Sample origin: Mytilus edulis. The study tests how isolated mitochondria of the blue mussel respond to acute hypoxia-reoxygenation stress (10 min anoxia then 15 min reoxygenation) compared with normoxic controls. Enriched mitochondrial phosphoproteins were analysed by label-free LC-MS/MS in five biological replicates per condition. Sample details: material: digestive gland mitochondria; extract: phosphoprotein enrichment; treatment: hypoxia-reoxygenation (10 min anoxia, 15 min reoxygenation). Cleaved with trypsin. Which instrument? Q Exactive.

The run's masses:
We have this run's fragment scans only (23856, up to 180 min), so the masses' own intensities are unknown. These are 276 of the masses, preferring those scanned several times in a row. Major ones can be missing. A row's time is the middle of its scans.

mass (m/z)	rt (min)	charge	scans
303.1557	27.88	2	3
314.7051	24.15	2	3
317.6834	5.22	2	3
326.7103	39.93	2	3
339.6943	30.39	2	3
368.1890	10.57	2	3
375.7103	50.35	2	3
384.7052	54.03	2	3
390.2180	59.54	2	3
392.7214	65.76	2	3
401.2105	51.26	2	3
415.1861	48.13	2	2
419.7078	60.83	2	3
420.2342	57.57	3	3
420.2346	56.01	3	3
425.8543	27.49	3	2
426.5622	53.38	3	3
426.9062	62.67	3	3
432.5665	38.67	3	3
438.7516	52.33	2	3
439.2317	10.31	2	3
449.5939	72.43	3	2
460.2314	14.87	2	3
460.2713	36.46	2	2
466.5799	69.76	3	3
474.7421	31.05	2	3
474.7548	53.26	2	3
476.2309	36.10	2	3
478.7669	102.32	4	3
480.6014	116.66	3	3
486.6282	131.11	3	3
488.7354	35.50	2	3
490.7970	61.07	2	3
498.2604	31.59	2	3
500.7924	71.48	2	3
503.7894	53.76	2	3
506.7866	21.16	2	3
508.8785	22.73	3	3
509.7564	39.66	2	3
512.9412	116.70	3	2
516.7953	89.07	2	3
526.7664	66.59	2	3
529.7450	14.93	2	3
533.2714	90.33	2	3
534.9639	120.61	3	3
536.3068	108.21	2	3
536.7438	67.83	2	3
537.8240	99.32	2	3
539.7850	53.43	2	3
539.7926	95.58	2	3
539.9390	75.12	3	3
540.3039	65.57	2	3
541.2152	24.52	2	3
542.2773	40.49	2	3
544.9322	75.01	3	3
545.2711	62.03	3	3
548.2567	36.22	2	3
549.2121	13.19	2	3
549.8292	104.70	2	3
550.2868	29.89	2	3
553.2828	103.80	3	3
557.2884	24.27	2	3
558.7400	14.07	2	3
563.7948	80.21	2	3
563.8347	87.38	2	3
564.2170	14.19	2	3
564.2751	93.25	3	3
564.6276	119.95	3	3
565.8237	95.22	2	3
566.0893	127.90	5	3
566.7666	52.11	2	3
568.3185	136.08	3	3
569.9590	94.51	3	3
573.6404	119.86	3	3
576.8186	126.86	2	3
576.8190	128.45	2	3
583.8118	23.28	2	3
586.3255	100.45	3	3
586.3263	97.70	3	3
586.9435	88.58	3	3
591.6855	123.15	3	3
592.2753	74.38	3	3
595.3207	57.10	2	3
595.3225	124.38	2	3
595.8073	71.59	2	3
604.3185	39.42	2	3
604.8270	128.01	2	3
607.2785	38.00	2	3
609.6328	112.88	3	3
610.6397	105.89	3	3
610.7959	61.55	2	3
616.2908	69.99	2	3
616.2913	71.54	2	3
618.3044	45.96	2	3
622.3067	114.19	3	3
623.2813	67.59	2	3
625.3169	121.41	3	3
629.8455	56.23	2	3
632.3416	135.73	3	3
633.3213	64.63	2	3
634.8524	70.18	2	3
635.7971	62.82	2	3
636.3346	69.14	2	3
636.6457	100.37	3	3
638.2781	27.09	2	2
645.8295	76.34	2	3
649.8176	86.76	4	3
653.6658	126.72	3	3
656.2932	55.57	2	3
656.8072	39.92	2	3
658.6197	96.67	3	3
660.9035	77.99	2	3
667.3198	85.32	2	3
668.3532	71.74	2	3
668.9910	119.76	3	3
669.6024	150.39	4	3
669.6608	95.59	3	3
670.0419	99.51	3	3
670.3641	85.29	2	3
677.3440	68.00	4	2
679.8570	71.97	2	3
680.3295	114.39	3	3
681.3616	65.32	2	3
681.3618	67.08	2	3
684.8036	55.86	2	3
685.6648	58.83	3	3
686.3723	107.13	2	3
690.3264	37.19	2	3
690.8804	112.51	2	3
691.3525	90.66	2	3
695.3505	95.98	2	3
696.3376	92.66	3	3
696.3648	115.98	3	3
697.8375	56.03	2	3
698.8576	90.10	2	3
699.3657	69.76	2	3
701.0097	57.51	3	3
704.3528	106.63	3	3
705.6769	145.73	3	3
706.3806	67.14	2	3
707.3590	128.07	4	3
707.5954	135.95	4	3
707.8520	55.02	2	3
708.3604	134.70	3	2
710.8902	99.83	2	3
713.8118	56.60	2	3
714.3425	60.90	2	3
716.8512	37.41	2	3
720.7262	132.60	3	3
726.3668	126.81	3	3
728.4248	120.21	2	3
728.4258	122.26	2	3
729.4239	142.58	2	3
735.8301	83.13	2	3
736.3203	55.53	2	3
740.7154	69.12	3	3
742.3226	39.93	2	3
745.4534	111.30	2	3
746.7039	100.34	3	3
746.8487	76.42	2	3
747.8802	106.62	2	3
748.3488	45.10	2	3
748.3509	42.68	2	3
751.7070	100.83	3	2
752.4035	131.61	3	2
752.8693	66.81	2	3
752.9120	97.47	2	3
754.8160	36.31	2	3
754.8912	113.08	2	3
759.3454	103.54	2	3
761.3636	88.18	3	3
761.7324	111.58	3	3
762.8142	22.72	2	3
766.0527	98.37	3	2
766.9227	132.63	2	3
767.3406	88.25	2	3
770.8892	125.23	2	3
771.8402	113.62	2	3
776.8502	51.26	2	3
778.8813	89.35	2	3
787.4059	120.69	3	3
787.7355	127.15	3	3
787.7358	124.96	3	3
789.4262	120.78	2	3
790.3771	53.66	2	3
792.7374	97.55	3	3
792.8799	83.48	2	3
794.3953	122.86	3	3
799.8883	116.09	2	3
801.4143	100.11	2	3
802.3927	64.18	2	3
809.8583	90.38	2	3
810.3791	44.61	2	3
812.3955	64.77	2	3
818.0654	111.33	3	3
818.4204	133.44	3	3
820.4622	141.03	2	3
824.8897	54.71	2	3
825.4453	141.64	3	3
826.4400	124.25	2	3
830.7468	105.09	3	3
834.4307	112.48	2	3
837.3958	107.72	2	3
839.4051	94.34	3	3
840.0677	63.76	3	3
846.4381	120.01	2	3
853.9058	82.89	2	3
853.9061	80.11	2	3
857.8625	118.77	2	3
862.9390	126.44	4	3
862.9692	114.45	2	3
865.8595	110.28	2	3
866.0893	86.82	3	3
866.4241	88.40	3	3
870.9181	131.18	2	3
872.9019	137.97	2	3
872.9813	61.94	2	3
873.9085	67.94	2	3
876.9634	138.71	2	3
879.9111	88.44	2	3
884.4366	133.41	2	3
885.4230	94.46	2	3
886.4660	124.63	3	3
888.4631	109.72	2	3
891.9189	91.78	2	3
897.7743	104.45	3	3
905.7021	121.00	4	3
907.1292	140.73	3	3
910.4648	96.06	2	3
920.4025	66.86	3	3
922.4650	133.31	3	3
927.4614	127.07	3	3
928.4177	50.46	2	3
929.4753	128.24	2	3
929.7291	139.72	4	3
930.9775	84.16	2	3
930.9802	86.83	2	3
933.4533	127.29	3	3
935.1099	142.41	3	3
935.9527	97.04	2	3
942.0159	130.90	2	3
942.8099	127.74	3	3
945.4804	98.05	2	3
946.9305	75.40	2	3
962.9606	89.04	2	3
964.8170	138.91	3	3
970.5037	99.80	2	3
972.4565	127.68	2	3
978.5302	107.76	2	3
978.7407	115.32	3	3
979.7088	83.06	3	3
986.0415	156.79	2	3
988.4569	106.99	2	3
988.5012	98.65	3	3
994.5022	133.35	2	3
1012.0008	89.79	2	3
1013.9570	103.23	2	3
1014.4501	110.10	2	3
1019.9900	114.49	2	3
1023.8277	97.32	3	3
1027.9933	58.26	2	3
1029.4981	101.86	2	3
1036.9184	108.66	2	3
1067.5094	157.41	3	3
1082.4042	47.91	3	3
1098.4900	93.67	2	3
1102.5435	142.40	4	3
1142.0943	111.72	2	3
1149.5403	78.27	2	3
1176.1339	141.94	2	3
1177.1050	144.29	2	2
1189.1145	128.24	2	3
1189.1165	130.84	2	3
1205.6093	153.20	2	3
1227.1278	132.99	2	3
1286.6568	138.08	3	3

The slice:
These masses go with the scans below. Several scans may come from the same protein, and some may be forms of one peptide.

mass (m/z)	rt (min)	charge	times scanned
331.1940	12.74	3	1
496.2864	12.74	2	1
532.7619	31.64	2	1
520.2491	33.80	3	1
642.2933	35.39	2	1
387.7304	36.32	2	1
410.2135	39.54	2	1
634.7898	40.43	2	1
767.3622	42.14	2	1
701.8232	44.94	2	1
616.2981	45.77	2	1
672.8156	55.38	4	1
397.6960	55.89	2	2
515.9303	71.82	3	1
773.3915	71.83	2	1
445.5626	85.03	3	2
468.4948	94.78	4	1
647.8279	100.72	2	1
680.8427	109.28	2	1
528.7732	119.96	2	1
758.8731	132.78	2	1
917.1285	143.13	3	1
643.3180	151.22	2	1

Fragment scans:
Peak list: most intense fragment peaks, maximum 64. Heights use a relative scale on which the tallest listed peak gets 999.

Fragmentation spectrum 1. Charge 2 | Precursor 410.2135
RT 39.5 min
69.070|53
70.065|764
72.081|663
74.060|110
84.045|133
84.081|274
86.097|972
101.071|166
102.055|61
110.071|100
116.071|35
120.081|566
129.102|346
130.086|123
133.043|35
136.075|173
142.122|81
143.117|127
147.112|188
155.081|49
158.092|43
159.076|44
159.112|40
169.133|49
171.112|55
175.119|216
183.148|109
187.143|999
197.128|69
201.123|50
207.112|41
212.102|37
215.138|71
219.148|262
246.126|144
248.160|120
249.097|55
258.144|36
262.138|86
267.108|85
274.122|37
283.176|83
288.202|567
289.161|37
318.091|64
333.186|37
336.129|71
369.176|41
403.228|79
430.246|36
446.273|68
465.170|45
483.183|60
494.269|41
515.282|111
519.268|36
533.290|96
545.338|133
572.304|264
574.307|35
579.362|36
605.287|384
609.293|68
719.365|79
Putative IDs:
1) TISDDIR	85%
2) something unlisted	15%
Protein: Small ribosomal subunit protein uS15m (MEDL_26192, A0A8S3S193)
Labelled peaks: y(1) at 175.119, y(2) at 288.202, y(3) at 403.228, y(5) at 605.287, b(2) at 215.138, y(1)-NH3 at 158.092, b(2)-H2O at 197.128, a(1) at 74.060, a(2) at 187.143, internal SDD at 318.091, imm(L/I) at 86.097

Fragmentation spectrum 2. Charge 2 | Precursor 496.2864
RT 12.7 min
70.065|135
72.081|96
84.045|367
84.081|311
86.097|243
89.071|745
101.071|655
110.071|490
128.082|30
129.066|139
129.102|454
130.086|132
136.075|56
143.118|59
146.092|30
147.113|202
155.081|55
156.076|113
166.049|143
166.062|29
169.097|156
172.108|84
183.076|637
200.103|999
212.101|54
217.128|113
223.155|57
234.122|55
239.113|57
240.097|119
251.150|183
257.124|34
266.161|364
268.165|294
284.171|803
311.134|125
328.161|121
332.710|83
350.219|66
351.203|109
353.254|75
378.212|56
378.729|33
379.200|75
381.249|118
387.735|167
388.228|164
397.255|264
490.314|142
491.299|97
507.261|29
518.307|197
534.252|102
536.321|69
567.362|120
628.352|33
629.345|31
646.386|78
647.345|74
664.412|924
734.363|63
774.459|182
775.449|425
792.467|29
Putative IDs:
1) AQQPAVIHK	99%
Protein: RALA (MEDL_5912, A0A8S3Q2M6)
Labelled peaks: y(1) at 147.113, y(2) at 284.171, y(3) at 397.255, y(5) at 567.362, y(6) at 664.412, y(6)^2 at 332.710, y(7) at 792.467, b(2) at 200.103, b(3) at 328.161, y(1)-H2O at 129.102, y(1)-NH3 at 130.086, y(2)-H2O at 266.161, y(7)-NH3 at 775.449, y(7)-NH3^2 at 388.228, b(2)-NH3 at 183.076, b(3)-NH3 at 311.134, a(2) at 172.108, internal PA at 169.097, internal IH-CO at 223.155, internal IH at 251.150, internal QQ at 257.124, internal PAV at 268.165, internal VIH at 350.219, internal PAVI at 381.249, internal PAVIH at 518.307, imm(P) at 70.065, imm(V) at 72.081, imm(Q-NH3) at 84.045, imm(K-NH3) at 84.081, imm(L/I) at 86.097, imm(Q) at 101.071, imm(H) at 110.071

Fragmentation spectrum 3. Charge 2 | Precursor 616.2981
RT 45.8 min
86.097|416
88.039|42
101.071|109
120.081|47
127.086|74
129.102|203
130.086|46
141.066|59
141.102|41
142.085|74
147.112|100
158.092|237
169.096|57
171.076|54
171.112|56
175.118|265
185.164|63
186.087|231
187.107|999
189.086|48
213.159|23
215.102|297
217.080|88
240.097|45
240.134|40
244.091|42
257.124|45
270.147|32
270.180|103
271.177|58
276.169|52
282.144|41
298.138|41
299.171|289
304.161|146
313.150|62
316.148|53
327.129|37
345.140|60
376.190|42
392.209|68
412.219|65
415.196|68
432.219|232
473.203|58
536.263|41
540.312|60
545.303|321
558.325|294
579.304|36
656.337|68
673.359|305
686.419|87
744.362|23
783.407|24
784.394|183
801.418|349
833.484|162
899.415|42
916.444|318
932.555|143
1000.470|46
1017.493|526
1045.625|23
Putative IDs:
1) DVTDQQLQER	99%
Protein: long-chain-fatty-acid--CoA ligase (MEDL_51885, A0A8S3UBC2)
Labelled peaks: y(1) at 175.118, y(2) at 304.161, y(3) at 432.219, y(4) at 545.303, y(5) at 673.359, y(6) at 801.418, y(7) at 916.444, y(8) at 1017.493, b(2) at 215.102, b(3) at 316.148, y(1)-NH3 at 158.092, y(3)-NH3 at 415.196, y(5)-NH3 at 656.337, y(6)-H2O at 783.407, y(6)-NH3 at 784.394, y(6)-H2O^2 at 392.209, y(7)-NH3 at 899.415, y(8)-NH3 at 1000.470, b(3)-H2O at 298.138, a(1) at 88.039, a(2) at 187.107, internal TD-CO at 189.086, internal TD at 217.080, internal DQ at 244.091, internal QQ at 257.124, internal TDQ-H2O at 327.129, internal TDQ at 345.140, imm(L/I) at 86.097, imm(Q) at 101.071
Further peaks fit a co-eluting peptide: NALVFKPTNVK (2+), giving y(1) at 147.112, b(2) at 186.087, b(3) at 299.171, y(5) at 558.325, y(6) at 686.419, y(7) at 833.484, y(8) at 932.555

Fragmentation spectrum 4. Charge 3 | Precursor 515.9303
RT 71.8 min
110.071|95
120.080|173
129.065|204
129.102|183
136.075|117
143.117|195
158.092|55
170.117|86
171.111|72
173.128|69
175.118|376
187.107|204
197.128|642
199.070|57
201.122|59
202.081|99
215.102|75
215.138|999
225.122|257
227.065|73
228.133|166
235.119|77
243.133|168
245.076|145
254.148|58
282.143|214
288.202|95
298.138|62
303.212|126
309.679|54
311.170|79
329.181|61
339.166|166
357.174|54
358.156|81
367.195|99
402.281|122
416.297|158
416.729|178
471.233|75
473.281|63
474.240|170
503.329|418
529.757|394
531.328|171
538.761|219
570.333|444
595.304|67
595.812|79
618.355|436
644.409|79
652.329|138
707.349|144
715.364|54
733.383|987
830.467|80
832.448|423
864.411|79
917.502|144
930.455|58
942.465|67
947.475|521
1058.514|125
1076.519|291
Putative IDs:
1) EIGGLEDVDDTVKR	99%
Protein: Small ribosomal subunit protein uS15m (MEDL_26192, A0A8S3S193)
Labelled peaks: y(1) at 175.118, y(2) at 303.212, y(3) at 402.281, y(4) at 503.329, y(5) at 618.355, y(5)^2 at 309.679, y(6) at 733.383, y(6)^2 at 367.195, y(7) at 832.448, y(7)^2 at 416.729, y(8) at 947.475, y(8)^2 at 474.240, y(9) at 1076.519, y(9)^2 at 538.761, y(10)^2 at 595.304, y(12)^2 at 652.329, b(2) at 243.133, b(4) at 357.174, y(1)-NH3 at 158.092, y(6)-H2O at 715.364, y(8)-NH3 at 930.455, y(9)-H2O at 1058.514, y(9)-H2O^2 at 529.757, b(2)-H2O at 225.122, b(3)-H2O at 282.143, b(4)-H2O at 339.166, a(2) at 215.138, a(4) at 329.181, internal IG-CO at 143.117, internal IG at 171.111, internal TV-CO at 173.128, internal DV-CO at 187.107, internal TV at 201.122, internal DV at 215.102, internal ED-H2O at 227.065, internal IGG at 228.133, internal ED at 245.076

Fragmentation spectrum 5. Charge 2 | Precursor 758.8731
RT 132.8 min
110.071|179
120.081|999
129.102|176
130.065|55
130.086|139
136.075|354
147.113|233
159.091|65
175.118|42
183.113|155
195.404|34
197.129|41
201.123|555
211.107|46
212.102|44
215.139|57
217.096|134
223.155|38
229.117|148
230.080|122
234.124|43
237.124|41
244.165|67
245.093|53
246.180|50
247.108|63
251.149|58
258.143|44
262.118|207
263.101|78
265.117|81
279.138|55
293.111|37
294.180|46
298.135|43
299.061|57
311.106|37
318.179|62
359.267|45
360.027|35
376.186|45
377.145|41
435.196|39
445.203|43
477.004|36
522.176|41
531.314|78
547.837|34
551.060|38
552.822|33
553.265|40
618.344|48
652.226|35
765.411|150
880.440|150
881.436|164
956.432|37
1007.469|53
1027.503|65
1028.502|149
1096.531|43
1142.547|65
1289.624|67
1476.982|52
Putative IDs:
1) EVFNFDFSGDLVK	99%
Protein: Small ribosomal subunit protein uS15m (MEDL_26192, A0A8S3S193)
Labelled peaks: y(1) at 147.113, y(2) at 246.180, y(3) at 359.267, y(5) at 531.314, y(6) at 618.344, y(7) at 765.411, y(8) at 880.440, y(9) at 1027.503, b(2) at 229.117, b(3) at 376.186, y(1)-H2O at 129.102, y(1)-NH3 at 130.086, b(2)-H2O at 211.107, a(2) at 201.123, internal FN-CO at 234.124, internal FN at 262.118, internal FD at 263.101, internal NFD at 377.145, imm(F) at 120.081, y(8) 13C at 881.436

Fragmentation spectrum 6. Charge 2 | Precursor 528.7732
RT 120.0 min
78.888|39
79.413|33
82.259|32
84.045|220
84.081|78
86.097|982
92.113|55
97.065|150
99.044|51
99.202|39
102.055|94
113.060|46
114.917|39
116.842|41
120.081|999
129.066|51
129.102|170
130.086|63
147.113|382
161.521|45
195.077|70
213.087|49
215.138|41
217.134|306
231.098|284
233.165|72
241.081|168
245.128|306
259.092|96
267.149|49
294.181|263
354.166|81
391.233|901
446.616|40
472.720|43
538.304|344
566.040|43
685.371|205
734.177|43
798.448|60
Putative IDs:
1) EELFFPFK	99%
Protein: Small ribosomal subunit protein uS15m (MEDL_26192, A0A8S3S193)
Labelled peaks: y(1) at 147.113, y(2) at 294.181, y(3) at 391.233, y(4) at 538.304, y(5) at 685.371, y(6) at 798.448, b(2) at 259.092, y(1)-H2O at 129.102, y(1)-NH3 at 130.086, b(2)-H2O at 241.081, b(3)-H2O at 354.166, a(1) at 102.055, a(2) at 231.098, internal FP-CO at 217.134, internal FP at 245.128, imm(E-H2O) at 84.045, imm(K-NH3) at 84.081, imm(L/I) at 86.097, imm(F) at 120.081

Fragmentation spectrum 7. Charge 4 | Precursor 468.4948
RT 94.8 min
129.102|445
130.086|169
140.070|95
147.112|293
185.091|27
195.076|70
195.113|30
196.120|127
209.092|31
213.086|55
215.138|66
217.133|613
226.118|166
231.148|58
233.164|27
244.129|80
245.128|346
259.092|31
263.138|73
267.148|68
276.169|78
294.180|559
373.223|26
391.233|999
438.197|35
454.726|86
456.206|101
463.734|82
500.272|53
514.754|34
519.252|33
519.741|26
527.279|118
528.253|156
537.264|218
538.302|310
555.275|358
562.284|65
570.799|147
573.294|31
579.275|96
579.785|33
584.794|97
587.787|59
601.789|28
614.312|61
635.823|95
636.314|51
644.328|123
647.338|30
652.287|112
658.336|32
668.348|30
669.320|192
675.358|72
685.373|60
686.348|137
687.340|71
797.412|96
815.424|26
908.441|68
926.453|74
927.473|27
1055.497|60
Relative to scan 6, the neutral mass is about 814.42 Da heavier. Shared peaks include that scan's y(1), y(2), y(3), y(4) and y(5).
Putative IDs:
1) ETDKVNKEELFFPFK	99%
Protein: Small ribosomal subunit protein uS15m (MEDL_26192, A0A8S3S193)
Labelled peaks: y(1) at 147.112, y(2) at 294.180, y(3) at 391.233, y(3)^2 at 196.120, y(4) at 538.302, y(5) at 685.373, b(5) at 573.294, b(7) at 815.424, b(9)^2 at 537.264, y(1)-H2O at 129.102, y(1)-NH3 at 130.086, y(2)-H2O at 276.169, y(3)-H2O at 373.223, y(5)-NH3 at 668.348, b(2)-H2O at 213.086, b(4)-H2O at 456.206, b(5)-H2O at 555.275, b(6)-H2O at 669.320, b(7)-H2O at 797.412, b(8)-H2O at 926.453, b(8)-H2O^2 at 463.734, b(9)-H2O at 1055.497, b(9)-H2O^2 at 528.253, b(10)-H2O^2 at 584.794, b(11)-H2O^2 at 658.336, internal FP-CO at 217.133, internal DK at 244.129, internal FP at 245.128, internal EE at 259.092, internal KEEL at 500.272

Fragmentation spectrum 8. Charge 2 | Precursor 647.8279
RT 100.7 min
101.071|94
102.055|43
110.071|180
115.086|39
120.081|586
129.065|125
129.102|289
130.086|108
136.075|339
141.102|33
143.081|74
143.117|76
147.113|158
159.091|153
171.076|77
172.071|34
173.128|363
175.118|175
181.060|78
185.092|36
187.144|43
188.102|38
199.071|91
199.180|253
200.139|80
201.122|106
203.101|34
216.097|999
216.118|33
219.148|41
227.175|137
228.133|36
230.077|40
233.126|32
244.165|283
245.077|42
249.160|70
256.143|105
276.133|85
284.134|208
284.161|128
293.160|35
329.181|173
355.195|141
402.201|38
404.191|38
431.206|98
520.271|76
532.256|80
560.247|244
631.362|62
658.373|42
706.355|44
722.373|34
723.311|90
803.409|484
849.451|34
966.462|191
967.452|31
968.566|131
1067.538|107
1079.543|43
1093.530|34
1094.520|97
Putative IDs:
1) TNIYPWFEPK	99%
Protein: FAS1 domain-containing protein (MEDL_64573, A0A8S3V5S4)
Labelled peaks: y(1) at 147.113, y(2) at 244.165, y(4) at 520.271, y(5) at 706.355, y(6) at 803.409, y(6)^2 at 402.201, y(7) at 966.462, y(8) at 1079.543, b(2) at 216.097, b(3) at 329.181, y(1)-H2O at 129.102, y(1)-NH3 at 130.086, y(3)-H2O at 355.195, b(2)-NH3 at 199.071, a(2) at 188.102, internal NI-CO at 200.139, internal NI at 228.133, internal PWF at 431.206, internal PWFE at 560.247, imm(E) at 102.055, imm(F) at 120.081, imm(Y) at 136.075, imm(W) at 159.091

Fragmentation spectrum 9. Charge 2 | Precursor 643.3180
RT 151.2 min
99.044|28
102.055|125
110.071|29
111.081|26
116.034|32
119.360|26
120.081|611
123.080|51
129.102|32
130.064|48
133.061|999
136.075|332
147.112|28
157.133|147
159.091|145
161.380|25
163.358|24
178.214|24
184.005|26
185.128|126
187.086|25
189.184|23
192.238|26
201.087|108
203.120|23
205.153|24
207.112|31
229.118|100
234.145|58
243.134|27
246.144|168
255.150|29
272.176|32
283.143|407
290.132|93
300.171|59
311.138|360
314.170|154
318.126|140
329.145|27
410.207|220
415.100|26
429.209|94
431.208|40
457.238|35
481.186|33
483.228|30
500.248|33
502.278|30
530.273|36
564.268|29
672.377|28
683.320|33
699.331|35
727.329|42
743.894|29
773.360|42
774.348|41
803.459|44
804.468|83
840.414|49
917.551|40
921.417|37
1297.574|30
Putative IDs:
1) YFVMWLEALN	99%
Protein: Cytochrome c oxidase subunit 2 (COII, Q00227)
Labelled peaks: y(1) at 133.061, y(2) at 246.144, b(2) at 311.138, b(3) at 410.207, b(5) at 727.329, b(6) at 840.414, y(1)-NH3 at 116.034, y(2)-NH3 at 229.118, a(2) at 283.143, a(5) at 699.331, internal AL-CO at 157.133, internal AL at 185.128, internal EA at 201.087, internal LE at 243.134, internal WL-CO at 272.176, internal MW-CO at 290.132, internal WL at 300.171, internal LEA at 314.170, internal MW at 318.126, internal WLE at 429.209, internal MWL at 431.208, internal WLEA at 500.248, imm(E) at 102.055, imm(F) at 120.081, imm(Y) at 136.075, imm(W) at 159.091

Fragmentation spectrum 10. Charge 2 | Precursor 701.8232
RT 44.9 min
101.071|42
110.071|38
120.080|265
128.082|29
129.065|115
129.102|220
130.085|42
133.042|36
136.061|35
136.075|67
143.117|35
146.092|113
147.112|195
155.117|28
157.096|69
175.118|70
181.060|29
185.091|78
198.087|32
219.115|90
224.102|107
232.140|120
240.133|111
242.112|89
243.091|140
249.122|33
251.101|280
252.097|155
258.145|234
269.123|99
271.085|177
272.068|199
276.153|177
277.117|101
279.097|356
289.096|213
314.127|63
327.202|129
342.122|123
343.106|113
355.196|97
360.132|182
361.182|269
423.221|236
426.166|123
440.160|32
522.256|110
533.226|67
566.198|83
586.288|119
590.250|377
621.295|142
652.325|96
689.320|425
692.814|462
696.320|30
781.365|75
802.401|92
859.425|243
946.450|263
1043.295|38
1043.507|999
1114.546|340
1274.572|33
Putative IDs:
1) QC(cam)APSGIVGGDEGR	99%
Protein: UPAR/Ly6 domain-containing protein qvr (MEDL_29664, A0A8S3S9U9)
Labelled peaks: y(1) at 175.118, y(2) at 232.140, y(3) at 361.182, y(5) at 533.226, y(6) at 590.250, y(7) at 689.320, y(8) at 802.401, y(9) at 859.425, y(10) at 946.450, y(11) at 1043.507, y(11)^2 at 522.256, y(12) at 1114.546, y(13) at 1274.572, b(2) at 289.096, b(3) at 360.132, b(2)-H2O at 271.085, b(2)-NH3 at 272.068, b(3)-H2O at 342.122, b(3)-NH3 at 343.106, b(4)-NH3 at 440.160, b(7)-H2O at 696.320, a(1) at 101.071, parent-H2O^2 at 692.814, internal VG-CO at 129.102, internal VG at 157.096, internal PS at 185.091, internal PSG-H2O at 224.102, internal SGI-H2O at 240.133, internal PSG at 242.112, internal SGI at 258.145, internal GIVG at 327.202, internal PSGI at 355.196, imm(C(cam)) at 133.042

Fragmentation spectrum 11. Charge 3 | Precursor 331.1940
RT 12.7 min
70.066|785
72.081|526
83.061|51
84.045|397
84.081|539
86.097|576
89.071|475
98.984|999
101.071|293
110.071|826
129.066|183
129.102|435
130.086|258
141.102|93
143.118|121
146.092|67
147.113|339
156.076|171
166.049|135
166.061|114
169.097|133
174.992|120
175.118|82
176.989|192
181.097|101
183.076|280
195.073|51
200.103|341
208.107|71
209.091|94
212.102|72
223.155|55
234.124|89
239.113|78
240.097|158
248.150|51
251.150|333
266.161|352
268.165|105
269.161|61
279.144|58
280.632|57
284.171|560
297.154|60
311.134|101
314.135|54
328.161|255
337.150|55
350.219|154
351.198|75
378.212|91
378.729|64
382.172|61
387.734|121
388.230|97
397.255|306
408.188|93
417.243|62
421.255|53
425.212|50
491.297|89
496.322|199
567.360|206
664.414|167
Same neutral mass as scan 2, in a different charge state and at about the same time. Shared peaks include scan 2's b(2), b(3), y(1), y(2), y(3), y(5) and y(6).
Putative IDs:
1) AQQPAVIHK	99%
Protein: RALA (MEDL_5912, A0A8S3Q2M6)
Labelled peaks: y(1) at 147.113, y(2) at 284.171, y(3) at 397.255, y(4) at 496.322, y(5) at 567.360, y(6) at 664.414, b(2) at 200.103, b(3) at 328.161, b(4) at 425.212, y(1)-H2O at 129.102, y(1)-NH3 at 130.086, y(2)-H2O at 266.161, y(7)-NH3^2 at 388.230, b(2)-NH3 at 183.076, b(3)-NH3 at 311.134, b(4)-NH3 at 408.188, internal PA-CO at 141.102, internal PA at 169.097, internal IH-CO at 223.155, internal IH at 251.150, internal PAV at 268.165, internal QPA at 297.154, internal VIH at 350.219, internal AVIH at 421.255, imm(P) at 70.066, imm(V) at 72.081, imm(Q-NH3) at 84.045, imm(K-NH3) at 84.081, imm(L/I) at 86.097, imm(Q) at 101.071, imm(H) at 110.071

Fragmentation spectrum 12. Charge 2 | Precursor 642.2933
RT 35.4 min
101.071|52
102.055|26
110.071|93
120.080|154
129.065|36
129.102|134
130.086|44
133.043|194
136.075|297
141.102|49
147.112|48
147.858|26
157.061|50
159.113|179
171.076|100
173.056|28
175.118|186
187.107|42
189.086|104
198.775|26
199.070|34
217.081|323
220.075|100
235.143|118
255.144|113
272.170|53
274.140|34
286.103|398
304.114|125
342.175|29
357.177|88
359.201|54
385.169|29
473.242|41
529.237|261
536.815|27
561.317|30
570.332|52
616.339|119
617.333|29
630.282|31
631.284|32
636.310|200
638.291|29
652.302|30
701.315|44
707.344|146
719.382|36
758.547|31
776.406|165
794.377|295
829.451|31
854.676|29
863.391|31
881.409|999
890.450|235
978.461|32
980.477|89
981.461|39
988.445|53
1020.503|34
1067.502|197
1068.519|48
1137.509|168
Putative IDs:
1) TDSVSSAYNSPR	90%
Protein: G-protein coupled receptors family 1 profile domain-containing protein (MEDL_5216, A0A8S3Q522)
Labelled peaks: y(1) at 175.118, y(2) at 272.170, y(3) at 359.201, y(4) at 473.242, y(5) at 636.310, y(6) at 707.344, y(7) at 794.377, y(8) at 881.409, y(9) at 980.477, y(10) at 1067.502, b(2) at 217.081, b(3) at 304.114, y(2)-NH3 at 255.144, y(3)-NH3 at 342.175, y(8)-H2O at 863.391, b(2)-H2O at 199.070, b(3)-H2O at 286.103, b(4)-H2O at 385.169, a(2) at 189.086, internal SV-CO at 159.113, internal SV at 187.107, internal SVS at 274.140, imm(Y) at 136.075

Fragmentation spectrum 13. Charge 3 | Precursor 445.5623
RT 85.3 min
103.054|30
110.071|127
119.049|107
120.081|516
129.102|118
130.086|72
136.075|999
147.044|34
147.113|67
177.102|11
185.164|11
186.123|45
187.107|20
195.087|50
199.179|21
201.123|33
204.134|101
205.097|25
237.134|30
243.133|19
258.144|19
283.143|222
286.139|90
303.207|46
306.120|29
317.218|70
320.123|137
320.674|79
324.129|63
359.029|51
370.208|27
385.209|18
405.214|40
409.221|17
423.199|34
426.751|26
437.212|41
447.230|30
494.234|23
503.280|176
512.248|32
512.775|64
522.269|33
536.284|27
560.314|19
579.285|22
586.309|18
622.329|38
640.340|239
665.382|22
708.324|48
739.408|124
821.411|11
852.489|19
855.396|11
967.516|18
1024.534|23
Putative IDs:
1) YFGDIVHGELGK	99%
Protein: Cytochrome c oxidase subunit 2 (COII, Q00227)
Labelled peaks: y(1) at 147.113, y(2) at 204.134, y(3) at 317.218, y(5) at 503.280, y(6) at 640.340, y(6)^2 at 320.674, y(7) at 739.408, y(7)^2 at 370.208, y(8) at 852.489, y(8)^2 at 426.751, y(9) at 967.516, y(10) at 1024.534, y(10)^2 at 512.775, y(11)^2 at 586.309, y(1)-H2O at 129.102, y(1)-NH3 at 130.086, y(2)-H2O at 186.123, y(2)-NH3 at 187.107, y(6)-H2O at 622.329, a(2) at 283.143, internal FG-CO at 177.102, internal HG at 195.087, internal FG at 205.097, internal VH at 237.134, internal EL at 243.133, internal GDI at 286.139, internal HGE-H2O at 306.120, internal FGD at 320.123, internal HGE at 324.129, internal GDIV at 385.209, internal VHGE at 423.199, internal HGEL at 437.212, imm(H) at 110.071, imm(F) at 120.081, imm(Y) at 136.075

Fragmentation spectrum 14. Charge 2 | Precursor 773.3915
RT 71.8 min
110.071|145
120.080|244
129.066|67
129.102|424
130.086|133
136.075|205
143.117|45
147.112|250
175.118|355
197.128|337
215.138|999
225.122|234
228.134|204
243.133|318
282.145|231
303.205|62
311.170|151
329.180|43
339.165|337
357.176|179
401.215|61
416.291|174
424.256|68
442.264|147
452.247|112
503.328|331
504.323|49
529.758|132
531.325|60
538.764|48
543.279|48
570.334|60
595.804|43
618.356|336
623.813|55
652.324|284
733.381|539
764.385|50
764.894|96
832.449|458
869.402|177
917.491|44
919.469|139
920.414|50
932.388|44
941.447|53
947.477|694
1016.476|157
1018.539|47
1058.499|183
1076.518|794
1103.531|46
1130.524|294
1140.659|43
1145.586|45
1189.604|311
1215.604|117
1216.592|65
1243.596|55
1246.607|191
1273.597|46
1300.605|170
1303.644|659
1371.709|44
The same neutral mass as scan 4, in a different charge state and at about the same time. The peaks in common include that scan's y(4), y(5), y(6), y(7), y(8), y(9), y(9)^2 and y(12)^2.
Putative IDs:
1) EIGGLEDVDDTVKR	99%
Protein: Small ribosomal subunit protein uS15m (MEDL_26192, A0A8S3S193)
Labelled peaks: y(1) at 175.118, y(4) at 503.328, y(5) at 618.356, y(6) at 733.381, y(7) at 832.449, y(8) at 947.477, y(9) at 1076.518, y(9)^2 at 538.764, y(10) at 1189.604, y(11)^2 at 623.813, y(12) at 1303.644, y(12)^2 at 652.324, b(2) at 243.133, b(4) at 357.176, y(9)-H2O at 1058.499, y(9)-H2O^2 at 529.758, b(2)-H2O at 225.122, b(3)-H2O at 282.145, b(4)-H2O at 339.165, b(5)-H2O at 452.247, a(2) at 215.138, a(4) at 329.180, parent-H2O^2 at 764.385, internal IGG at 228.134

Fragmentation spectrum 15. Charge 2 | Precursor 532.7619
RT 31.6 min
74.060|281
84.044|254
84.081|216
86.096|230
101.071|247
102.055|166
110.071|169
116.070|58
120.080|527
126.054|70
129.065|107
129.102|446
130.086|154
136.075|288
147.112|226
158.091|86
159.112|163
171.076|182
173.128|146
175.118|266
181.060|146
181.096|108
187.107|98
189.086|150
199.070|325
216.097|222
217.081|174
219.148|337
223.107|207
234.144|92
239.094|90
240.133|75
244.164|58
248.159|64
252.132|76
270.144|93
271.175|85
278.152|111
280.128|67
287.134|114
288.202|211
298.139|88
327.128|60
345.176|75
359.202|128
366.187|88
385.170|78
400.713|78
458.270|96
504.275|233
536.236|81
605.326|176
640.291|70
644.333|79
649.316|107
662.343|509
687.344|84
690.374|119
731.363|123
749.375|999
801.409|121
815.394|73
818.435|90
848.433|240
Putative IDs:
1) ESVSGTSELR	99%
Protein: protein-tyrosine-phosphatase (MEDL_45482, A0A8S3TGL1)
Labelled peaks: y(1) at 175.118, y(2) at 288.202, y(4) at 504.275, y(5) at 605.326, y(6) at 662.343, y(7) at 749.375, b(2) at 217.081, y(1)-NH3 at 158.091, y(2)-NH3 at 271.175, y(6)-H2O at 644.333, y(7)-H2O at 731.363, y(7)-H2O^2 at 366.187, b(2)-H2O at 199.070, b(3)-H2O at 298.139, b(4)-H2O at 385.170, a(1) at 102.055, a(2) at 189.086, internal VSGT at 345.176, imm(T) at 74.060, imm(E-H2O) at 84.044, imm(L/I) at 86.096

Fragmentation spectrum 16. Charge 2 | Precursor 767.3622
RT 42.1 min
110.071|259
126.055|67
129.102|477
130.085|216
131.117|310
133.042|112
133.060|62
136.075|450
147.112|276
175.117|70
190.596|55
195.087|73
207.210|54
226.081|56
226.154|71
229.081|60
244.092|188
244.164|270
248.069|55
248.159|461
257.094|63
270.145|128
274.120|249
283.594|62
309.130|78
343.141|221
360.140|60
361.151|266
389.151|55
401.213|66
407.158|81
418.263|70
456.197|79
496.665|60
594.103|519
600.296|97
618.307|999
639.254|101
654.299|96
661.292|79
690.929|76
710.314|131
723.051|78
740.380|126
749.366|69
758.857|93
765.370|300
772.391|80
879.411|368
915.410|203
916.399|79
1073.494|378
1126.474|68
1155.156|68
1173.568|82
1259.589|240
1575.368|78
Putative IDs:
1) IC(cam)SVGHNFPGSETK via the M+1 peak	99%
Protein: long-chain-fatty-acid--CoA ligase (MEDL_51885, A0A8S3UBC2)
Labelled peaks: y(1) at 147.112, y(2) at 248.159, y(6) at 618.307, y(7) at 765.370, y(8) at 879.411, y(10) at 1073.494, y(12) at 1259.589, y(13)^2 at 710.314, b(2) at 274.120, b(3) at 361.151, b(6) at 654.299, b(8) at 915.410, y(1)-H2O at 129.102, y(1)-NH3 at 130.085, y(6)-H2O at 600.296, b(3)-H2O at 343.141, internal GH at 195.087, internal C(cam)S at 248.069, internal GHN at 309.130, internal GHNF at 456.197, imm(H) at 110.071, imm(C(cam)) at 133.042

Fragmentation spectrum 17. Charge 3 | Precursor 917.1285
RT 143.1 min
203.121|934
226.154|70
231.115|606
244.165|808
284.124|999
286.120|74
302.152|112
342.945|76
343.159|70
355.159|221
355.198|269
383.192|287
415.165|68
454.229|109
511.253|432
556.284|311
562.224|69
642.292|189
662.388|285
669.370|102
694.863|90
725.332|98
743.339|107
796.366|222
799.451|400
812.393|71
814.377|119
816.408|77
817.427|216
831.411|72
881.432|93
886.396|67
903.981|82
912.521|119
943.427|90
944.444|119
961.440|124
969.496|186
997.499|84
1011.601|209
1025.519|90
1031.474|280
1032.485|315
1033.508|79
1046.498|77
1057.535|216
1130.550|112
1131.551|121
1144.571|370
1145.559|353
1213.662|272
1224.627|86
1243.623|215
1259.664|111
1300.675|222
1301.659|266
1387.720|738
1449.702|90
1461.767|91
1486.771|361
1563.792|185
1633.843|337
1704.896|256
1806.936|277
Putative IDs:
1) MVAPADVQMTAFVSSSDVLHSFALPK via the M+1 peak	85%
2) something unlisted	15%
Protein: Cytochrome c oxidase subunit 2 (COII, Q00227)
Labelled peaks: y(2) at 244.165, y(6) at 662.388, y(7) at 799.451, y(8) at 912.521, y(9) at 1011.601, y(11) at 1213.662, y(12) at 1300.675, y(13) at 1387.720, y(14) at 1486.771, y(15) at 1633.843, y(15)^2 at 817.427, y(16) at 1704.896, y(23)^3 at 816.408, b(2) at 231.115, b(3) at 302.152, b(8) at 812.393, b(9) at 943.427, b(25)^2 at 1301.659, y(2)-H2O at 226.154, y(21)-NH3^2 at 1131.551, a(2) at 203.121, internal PAD at 284.124, internal DVQ at 343.159, internal APAD at 355.159, internal PADV at 383.192, internal PADVQ at 511.253, internal PADVQM at 642.292

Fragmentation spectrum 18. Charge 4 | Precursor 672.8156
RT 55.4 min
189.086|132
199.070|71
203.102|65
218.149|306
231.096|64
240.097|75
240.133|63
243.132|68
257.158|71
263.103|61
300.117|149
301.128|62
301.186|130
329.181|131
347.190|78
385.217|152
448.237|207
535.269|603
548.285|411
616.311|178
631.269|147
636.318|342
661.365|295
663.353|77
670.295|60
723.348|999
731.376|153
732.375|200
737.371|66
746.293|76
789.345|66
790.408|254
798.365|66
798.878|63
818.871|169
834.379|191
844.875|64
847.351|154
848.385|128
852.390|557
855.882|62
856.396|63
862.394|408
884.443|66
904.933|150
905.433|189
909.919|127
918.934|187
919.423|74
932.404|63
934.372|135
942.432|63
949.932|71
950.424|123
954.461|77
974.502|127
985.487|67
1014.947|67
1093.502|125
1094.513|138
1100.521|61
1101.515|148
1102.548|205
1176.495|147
Putative IDs:
1) KQQYLESTDEREESIESTSTEAK	99%
Protein: PEX11C (MEDL_8084, A0A8S3QC93)
Labelled peaks: y(2) at 218.149, y(3) at 347.190, y(4) at 448.237, y(5) at 535.269, y(6) at 636.318, y(7) at 723.348, y(8) at 852.390, y(14)^2 at 798.365, y(15)^2 at 855.882, y(17)^2 at 949.932, b(2) at 257.158, b(3) at 385.217, b(4) at 548.285, b(5) at 661.365, b(6) at 790.408, b(9) at 1093.502, b(13)^2 at 818.871, b(14)^2 at 862.394, b(15)^2 at 918.934, y(3)-H2O at 329.181, y(8)-H2O at 834.379, b(2)-NH3 at 240.133, b(15)-H2O^2 at 909.919, internal ST at 189.086, internal TE-CO at 203.102, internal TE at 231.096, internal LE at 243.132, b(9) 13C at 1094.513

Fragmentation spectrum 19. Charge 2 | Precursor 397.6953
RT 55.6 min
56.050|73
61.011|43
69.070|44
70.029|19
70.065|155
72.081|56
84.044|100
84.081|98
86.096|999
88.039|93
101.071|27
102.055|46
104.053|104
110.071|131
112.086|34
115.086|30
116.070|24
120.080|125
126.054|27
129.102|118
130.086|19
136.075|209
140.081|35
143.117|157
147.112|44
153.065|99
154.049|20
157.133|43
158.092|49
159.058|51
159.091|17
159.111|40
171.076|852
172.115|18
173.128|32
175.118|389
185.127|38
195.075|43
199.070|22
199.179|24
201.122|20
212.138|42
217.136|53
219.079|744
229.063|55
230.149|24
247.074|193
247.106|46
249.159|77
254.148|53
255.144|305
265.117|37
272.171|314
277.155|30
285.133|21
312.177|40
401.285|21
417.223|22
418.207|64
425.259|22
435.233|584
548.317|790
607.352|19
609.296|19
Putative IDs:
1) SGGTGLM(ox)R	75%
2) something unlisted	25%
Protein: Leucine-rich repeat-containing protein 71 (MEDL_37166, A0A8S3SSX9), if the peptide is right
Labelled peaks: y(1) at 175.118, y(3) at 435.233, y(1)-NH3 at 158.092, y(3)-NH3 at 418.207, imm(L/I) at 86.096, imm(M) at 104.053, imm(R-NH3) at 112.086

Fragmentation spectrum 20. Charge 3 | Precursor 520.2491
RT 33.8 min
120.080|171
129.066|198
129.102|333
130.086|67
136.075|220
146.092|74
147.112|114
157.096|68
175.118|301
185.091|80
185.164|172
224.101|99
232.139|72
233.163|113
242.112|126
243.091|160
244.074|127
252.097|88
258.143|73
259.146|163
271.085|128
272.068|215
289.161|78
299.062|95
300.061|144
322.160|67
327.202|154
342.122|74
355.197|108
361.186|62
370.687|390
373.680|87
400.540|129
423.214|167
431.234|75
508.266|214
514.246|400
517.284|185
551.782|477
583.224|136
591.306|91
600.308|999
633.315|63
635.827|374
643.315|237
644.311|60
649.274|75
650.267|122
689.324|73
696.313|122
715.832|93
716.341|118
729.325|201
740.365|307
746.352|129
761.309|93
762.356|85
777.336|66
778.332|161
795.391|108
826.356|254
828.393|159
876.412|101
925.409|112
Relative to scan 10, the neutral mass is about 156.09 Da heavier. Shared peaks include scan 10's y(1). Shifted by that mass, divided by the ion's charge: scan 10's y(3) to 517.284 (y(4) here), y(5) to 689.324 (y(6) here), y(6) to 746.352 (y(7) here), y(11)^2 to 600.308 (y(12)^2 here).
Putative IDs:
1) QC(cam)APSGIVGGDEGRR	99%
Protein: UPAR/Ly6 domain-containing protein qvr (MEDL_29664, A0A8S3S9U9)
Labelled peaks: y(1) at 175.118, y(4) at 517.284, y(4)^2 at 259.146, y(6) at 689.324, y(7) at 746.352, y(7)^2 at 373.680, y(8)^2 at 423.214, y(10)^2 at 508.266, y(11)^2 at 551.782, y(12)^2 at 600.308, y(12)^3 at 400.540, y(13)^2 at 635.827, y(7)-NH3 at 729.325, y(8)-NH3 at 828.393, y(12)-H2O^2 at 591.306, b(2)-H2O at 271.085, b(2)-NH3 at 272.068, b(3)-H2O at 342.122, b(6)-H2O at 583.224, b(7)-H2O at 696.313, parent-H2O^3 at 514.246, internal VG-CO at 129.102, internal VG at 157.096, internal PS at 185.091, internal PSG-H2O at 224.101, internal PSG at 242.112, internal SGI at 258.143, internal GIVG at 327.202, internal PSGI at 355.197

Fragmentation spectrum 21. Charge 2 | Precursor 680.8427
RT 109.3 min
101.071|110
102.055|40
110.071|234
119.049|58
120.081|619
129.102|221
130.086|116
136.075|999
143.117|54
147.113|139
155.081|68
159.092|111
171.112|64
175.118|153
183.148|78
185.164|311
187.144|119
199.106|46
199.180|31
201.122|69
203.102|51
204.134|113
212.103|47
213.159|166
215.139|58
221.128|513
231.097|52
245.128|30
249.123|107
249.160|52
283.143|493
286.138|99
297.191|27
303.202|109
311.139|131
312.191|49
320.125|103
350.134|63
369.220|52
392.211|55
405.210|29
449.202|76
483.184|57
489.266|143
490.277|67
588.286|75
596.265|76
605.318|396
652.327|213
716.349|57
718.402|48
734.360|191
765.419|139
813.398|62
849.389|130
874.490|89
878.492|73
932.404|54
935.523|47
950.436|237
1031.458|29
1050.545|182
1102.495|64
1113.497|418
Putative IDs:
1) YFGDIIYGEVGK	99%
Protein: a variant or close relative of Cytochrome c oxidase subunit 2 (COII, Q00227)
Labelled peaks: y(1) at 147.113, y(2) at 204.134, y(3) at 303.202, y(5) at 489.266, y(6) at 652.327, y(7) at 765.419, y(8) at 878.492, y(10) at 1050.545, b(2) at 311.139, b(4) at 483.184, b(5) at 596.265, y(1)-H2O at 129.102, y(1)-NH3 at 130.086, a(2) at 283.143, internal GDI at 286.138, internal FGD at 320.125, internal YGE at 350.134, internal YGEV at 449.202, imm(E) at 102.055, imm(F) at 120.081, imm(Y) at 136.075
Further peaks fit a co-eluting peptide: TFYTDEPWFR (2+), giving y(1) at 175.118, b(2) at 249.123, y(4) at 605.318, y(5) at 734.360, y(6) at 849.389, y(7) at 950.436, y(8) at 1113.497

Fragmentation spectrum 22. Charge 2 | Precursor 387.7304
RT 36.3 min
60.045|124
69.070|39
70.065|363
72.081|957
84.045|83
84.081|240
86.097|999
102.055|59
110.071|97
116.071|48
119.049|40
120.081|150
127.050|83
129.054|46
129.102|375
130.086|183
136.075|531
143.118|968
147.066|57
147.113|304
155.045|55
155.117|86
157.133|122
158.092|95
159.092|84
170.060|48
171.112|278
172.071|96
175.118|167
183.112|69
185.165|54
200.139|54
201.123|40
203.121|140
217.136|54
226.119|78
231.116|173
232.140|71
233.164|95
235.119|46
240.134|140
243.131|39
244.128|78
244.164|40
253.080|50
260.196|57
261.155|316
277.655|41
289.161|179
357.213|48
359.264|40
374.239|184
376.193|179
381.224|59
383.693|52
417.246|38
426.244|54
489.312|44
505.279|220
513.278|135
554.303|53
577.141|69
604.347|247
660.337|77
Putative IDs:
1) AVVMLNK	98%
Protein: protein-tyrosine-phosphatase (MEDL_45482, A0A8S3TGL1)
Labelled peaks: y(1) at 147.113, y(2) at 261.155, y(3) at 374.239, y(4) at 505.279, y(5) at 604.347, b(2) at 171.112, y(1)-H2O at 129.102, y(1)-NH3 at 130.086, y(2)-NH3 at 244.128, y(3)-NH3 at 357.213, a(2) at 143.118, internal VM-CO at 203.121, internal VM at 231.116, imm(V) at 72.081, imm(K-NH3) at 84.081, imm(L/I) at 86.097

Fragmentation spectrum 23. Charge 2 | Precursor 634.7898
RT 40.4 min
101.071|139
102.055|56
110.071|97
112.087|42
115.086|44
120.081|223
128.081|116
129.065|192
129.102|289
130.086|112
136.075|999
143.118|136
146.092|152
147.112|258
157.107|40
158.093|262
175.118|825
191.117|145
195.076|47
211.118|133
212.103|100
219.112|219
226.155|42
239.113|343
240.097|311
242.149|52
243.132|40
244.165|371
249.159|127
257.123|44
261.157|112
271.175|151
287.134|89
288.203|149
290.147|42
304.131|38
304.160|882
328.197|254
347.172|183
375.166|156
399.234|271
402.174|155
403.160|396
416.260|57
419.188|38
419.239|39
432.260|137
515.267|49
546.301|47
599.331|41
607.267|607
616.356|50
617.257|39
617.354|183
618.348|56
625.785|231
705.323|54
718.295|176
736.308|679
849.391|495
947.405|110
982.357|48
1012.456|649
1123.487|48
Putative IDs:
1) QQYLESTDER	99%
Protein: PEX11C (MEDL_8084, A0A8S3QC93)
Labelled peaks: y(1) at 175.118, y(2) at 304.160, y(3) at 419.188, y(5) at 607.267, y(6) at 736.308, y(7) at 849.391, y(8) at 1012.456, b(2) at 257.123, y(1)-H2O at 157.107, y(1)-NH3 at 158.093, y(2)-NH3 at 287.134, y(6)-H2O at 718.295, y(9)-NH3 at 1123.487, b(2)-H2O at 239.113, b(2)-NH3 at 240.097, b(3)-H2O at 402.174, b(3)-NH3 at 403.160, b(8)-H2O at 947.405, a(1) at 101.071, parent-H2O^2 at 625.785, internal LE at 243.132, imm(E) at 102.055, imm(R-NH3) at 112.087, imm(Y) at 136.075

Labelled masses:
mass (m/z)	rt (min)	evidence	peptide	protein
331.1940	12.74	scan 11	AQQPAVIHK	RALA (A0A8S3Q2M6)
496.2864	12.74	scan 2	AQQPAVIHK	RALA (A0A8S3Q2M6)
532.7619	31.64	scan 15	ESVSGTSELR	protein-tyrosine-phosphatase (A0A8S3TGL1)
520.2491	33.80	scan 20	QC(cam)APSGIVGGDEGRR	UPAR/Ly6 domain-containing protein qvr (A0A8S3S9U9)
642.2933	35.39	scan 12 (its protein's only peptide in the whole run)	TDSVSSAYNSPR	G-protein coupled receptors family 1 profile domain-containing protein (A0A8S3Q522) (rests on one peptide)
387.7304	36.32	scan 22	AVVMLNK	protein-tyrosine-phosphatase (A0A8S3TGL1)
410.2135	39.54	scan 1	TISDDIR	Small ribosomal subunit protein uS15m (A0A8S3S193)
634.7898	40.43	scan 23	QQYLESTDER	PEX11C (A0A8S3QC93)
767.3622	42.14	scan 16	IC(cam)SVGHNFPGSETK via the M+1 peak	long-chain-fatty-acid--CoA ligase (A0A8S3UBC2)
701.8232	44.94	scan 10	QC(cam)APSGIVGGDEGR	UPAR/Ly6 domain-containing protein qvr (A0A8S3S9U9)
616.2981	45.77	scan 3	DVTDQQLQER	long-chain-fatty-acid--CoA ligase (A0A8S3UBC2)
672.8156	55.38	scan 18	KQQYLESTDEREESIESTSTEAK	PEX11C (A0A8S3QC93)
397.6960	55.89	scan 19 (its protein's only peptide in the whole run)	SGGTGLM(ox)R (uncertain)	Leucine-rich repeat-containing protein 71 (A0A8S3SSX9), if the peptide is right (rests on one peptide)
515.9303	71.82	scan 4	EIGGLEDVDDTVKR	Small ribosomal subunit protein uS15m (A0A8S3S193)
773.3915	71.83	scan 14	EIGGLEDVDDTVKR	Small ribosomal subunit protein uS15m (A0A8S3S193)
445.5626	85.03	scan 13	YFGDIVHGELGK	COII
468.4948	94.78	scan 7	ETDKVNKEELFFPFK	Small ribosomal subunit protein uS15m (A0A8S3S193)
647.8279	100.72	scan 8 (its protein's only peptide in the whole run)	TNIYPWFEPK	FAS1 domain-containing protein (A0A8S3V5S4) (rests on one peptide)
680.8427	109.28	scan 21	YFGDIIYGEVGK	a variant or close relative of COII
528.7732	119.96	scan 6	EELFFPFK	Small ribosomal subunit protein uS15m (A0A8S3S193)
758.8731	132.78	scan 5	EVFNFDFSGDLVK	Small ribosomal subunit protein uS15m (A0A8S3S193)
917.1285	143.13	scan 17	MVAPADVQMTAFVSSSDVLHSFALPK via the M+1 peak	COII
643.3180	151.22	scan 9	YFVMWLEALN	COII

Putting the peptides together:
- Scans 1, 4, 5, 6, 7 and 14: 5 peptides of Small ribosomal subunit protein uS15m (MEDL_26192, A0A8S3S193). These scans cover residues 73-114 and 233-239 of its 323 residues.
- Scans 3 and 16: 2 peptides of long-chain-fatty-acid--CoA ligase (MEDL_51885, A0A8S3UBC2). These scans cover residues 483-492 and 748-761 of its 2675 residues.
- Scans 9, 13, 17 and 21: 4 peptides of Cytochrome c oxidase subunit 2 (COII, Q00227) or of its close relatives.
- Scans 10 and 20: 2 peptides of UPAR/Ly6 domain-containing protein qvr (MEDL_29664, A0A8S3S9U9). These scans cover residues 109-123 of its 312 residues.
- Scans 15 and 22: 2 peptides of protein-tyrosine-phosphatase (MEDL_45482, A0A8S3TGL1). These scans cover residues 114-120 and 359-368 of its 432 residues.
- Scans 18 and 23: 2 peptides of PEX11C (MEDL_8084, A0A8S3QC93). These scans cover residues 150-172 of its 234 residues.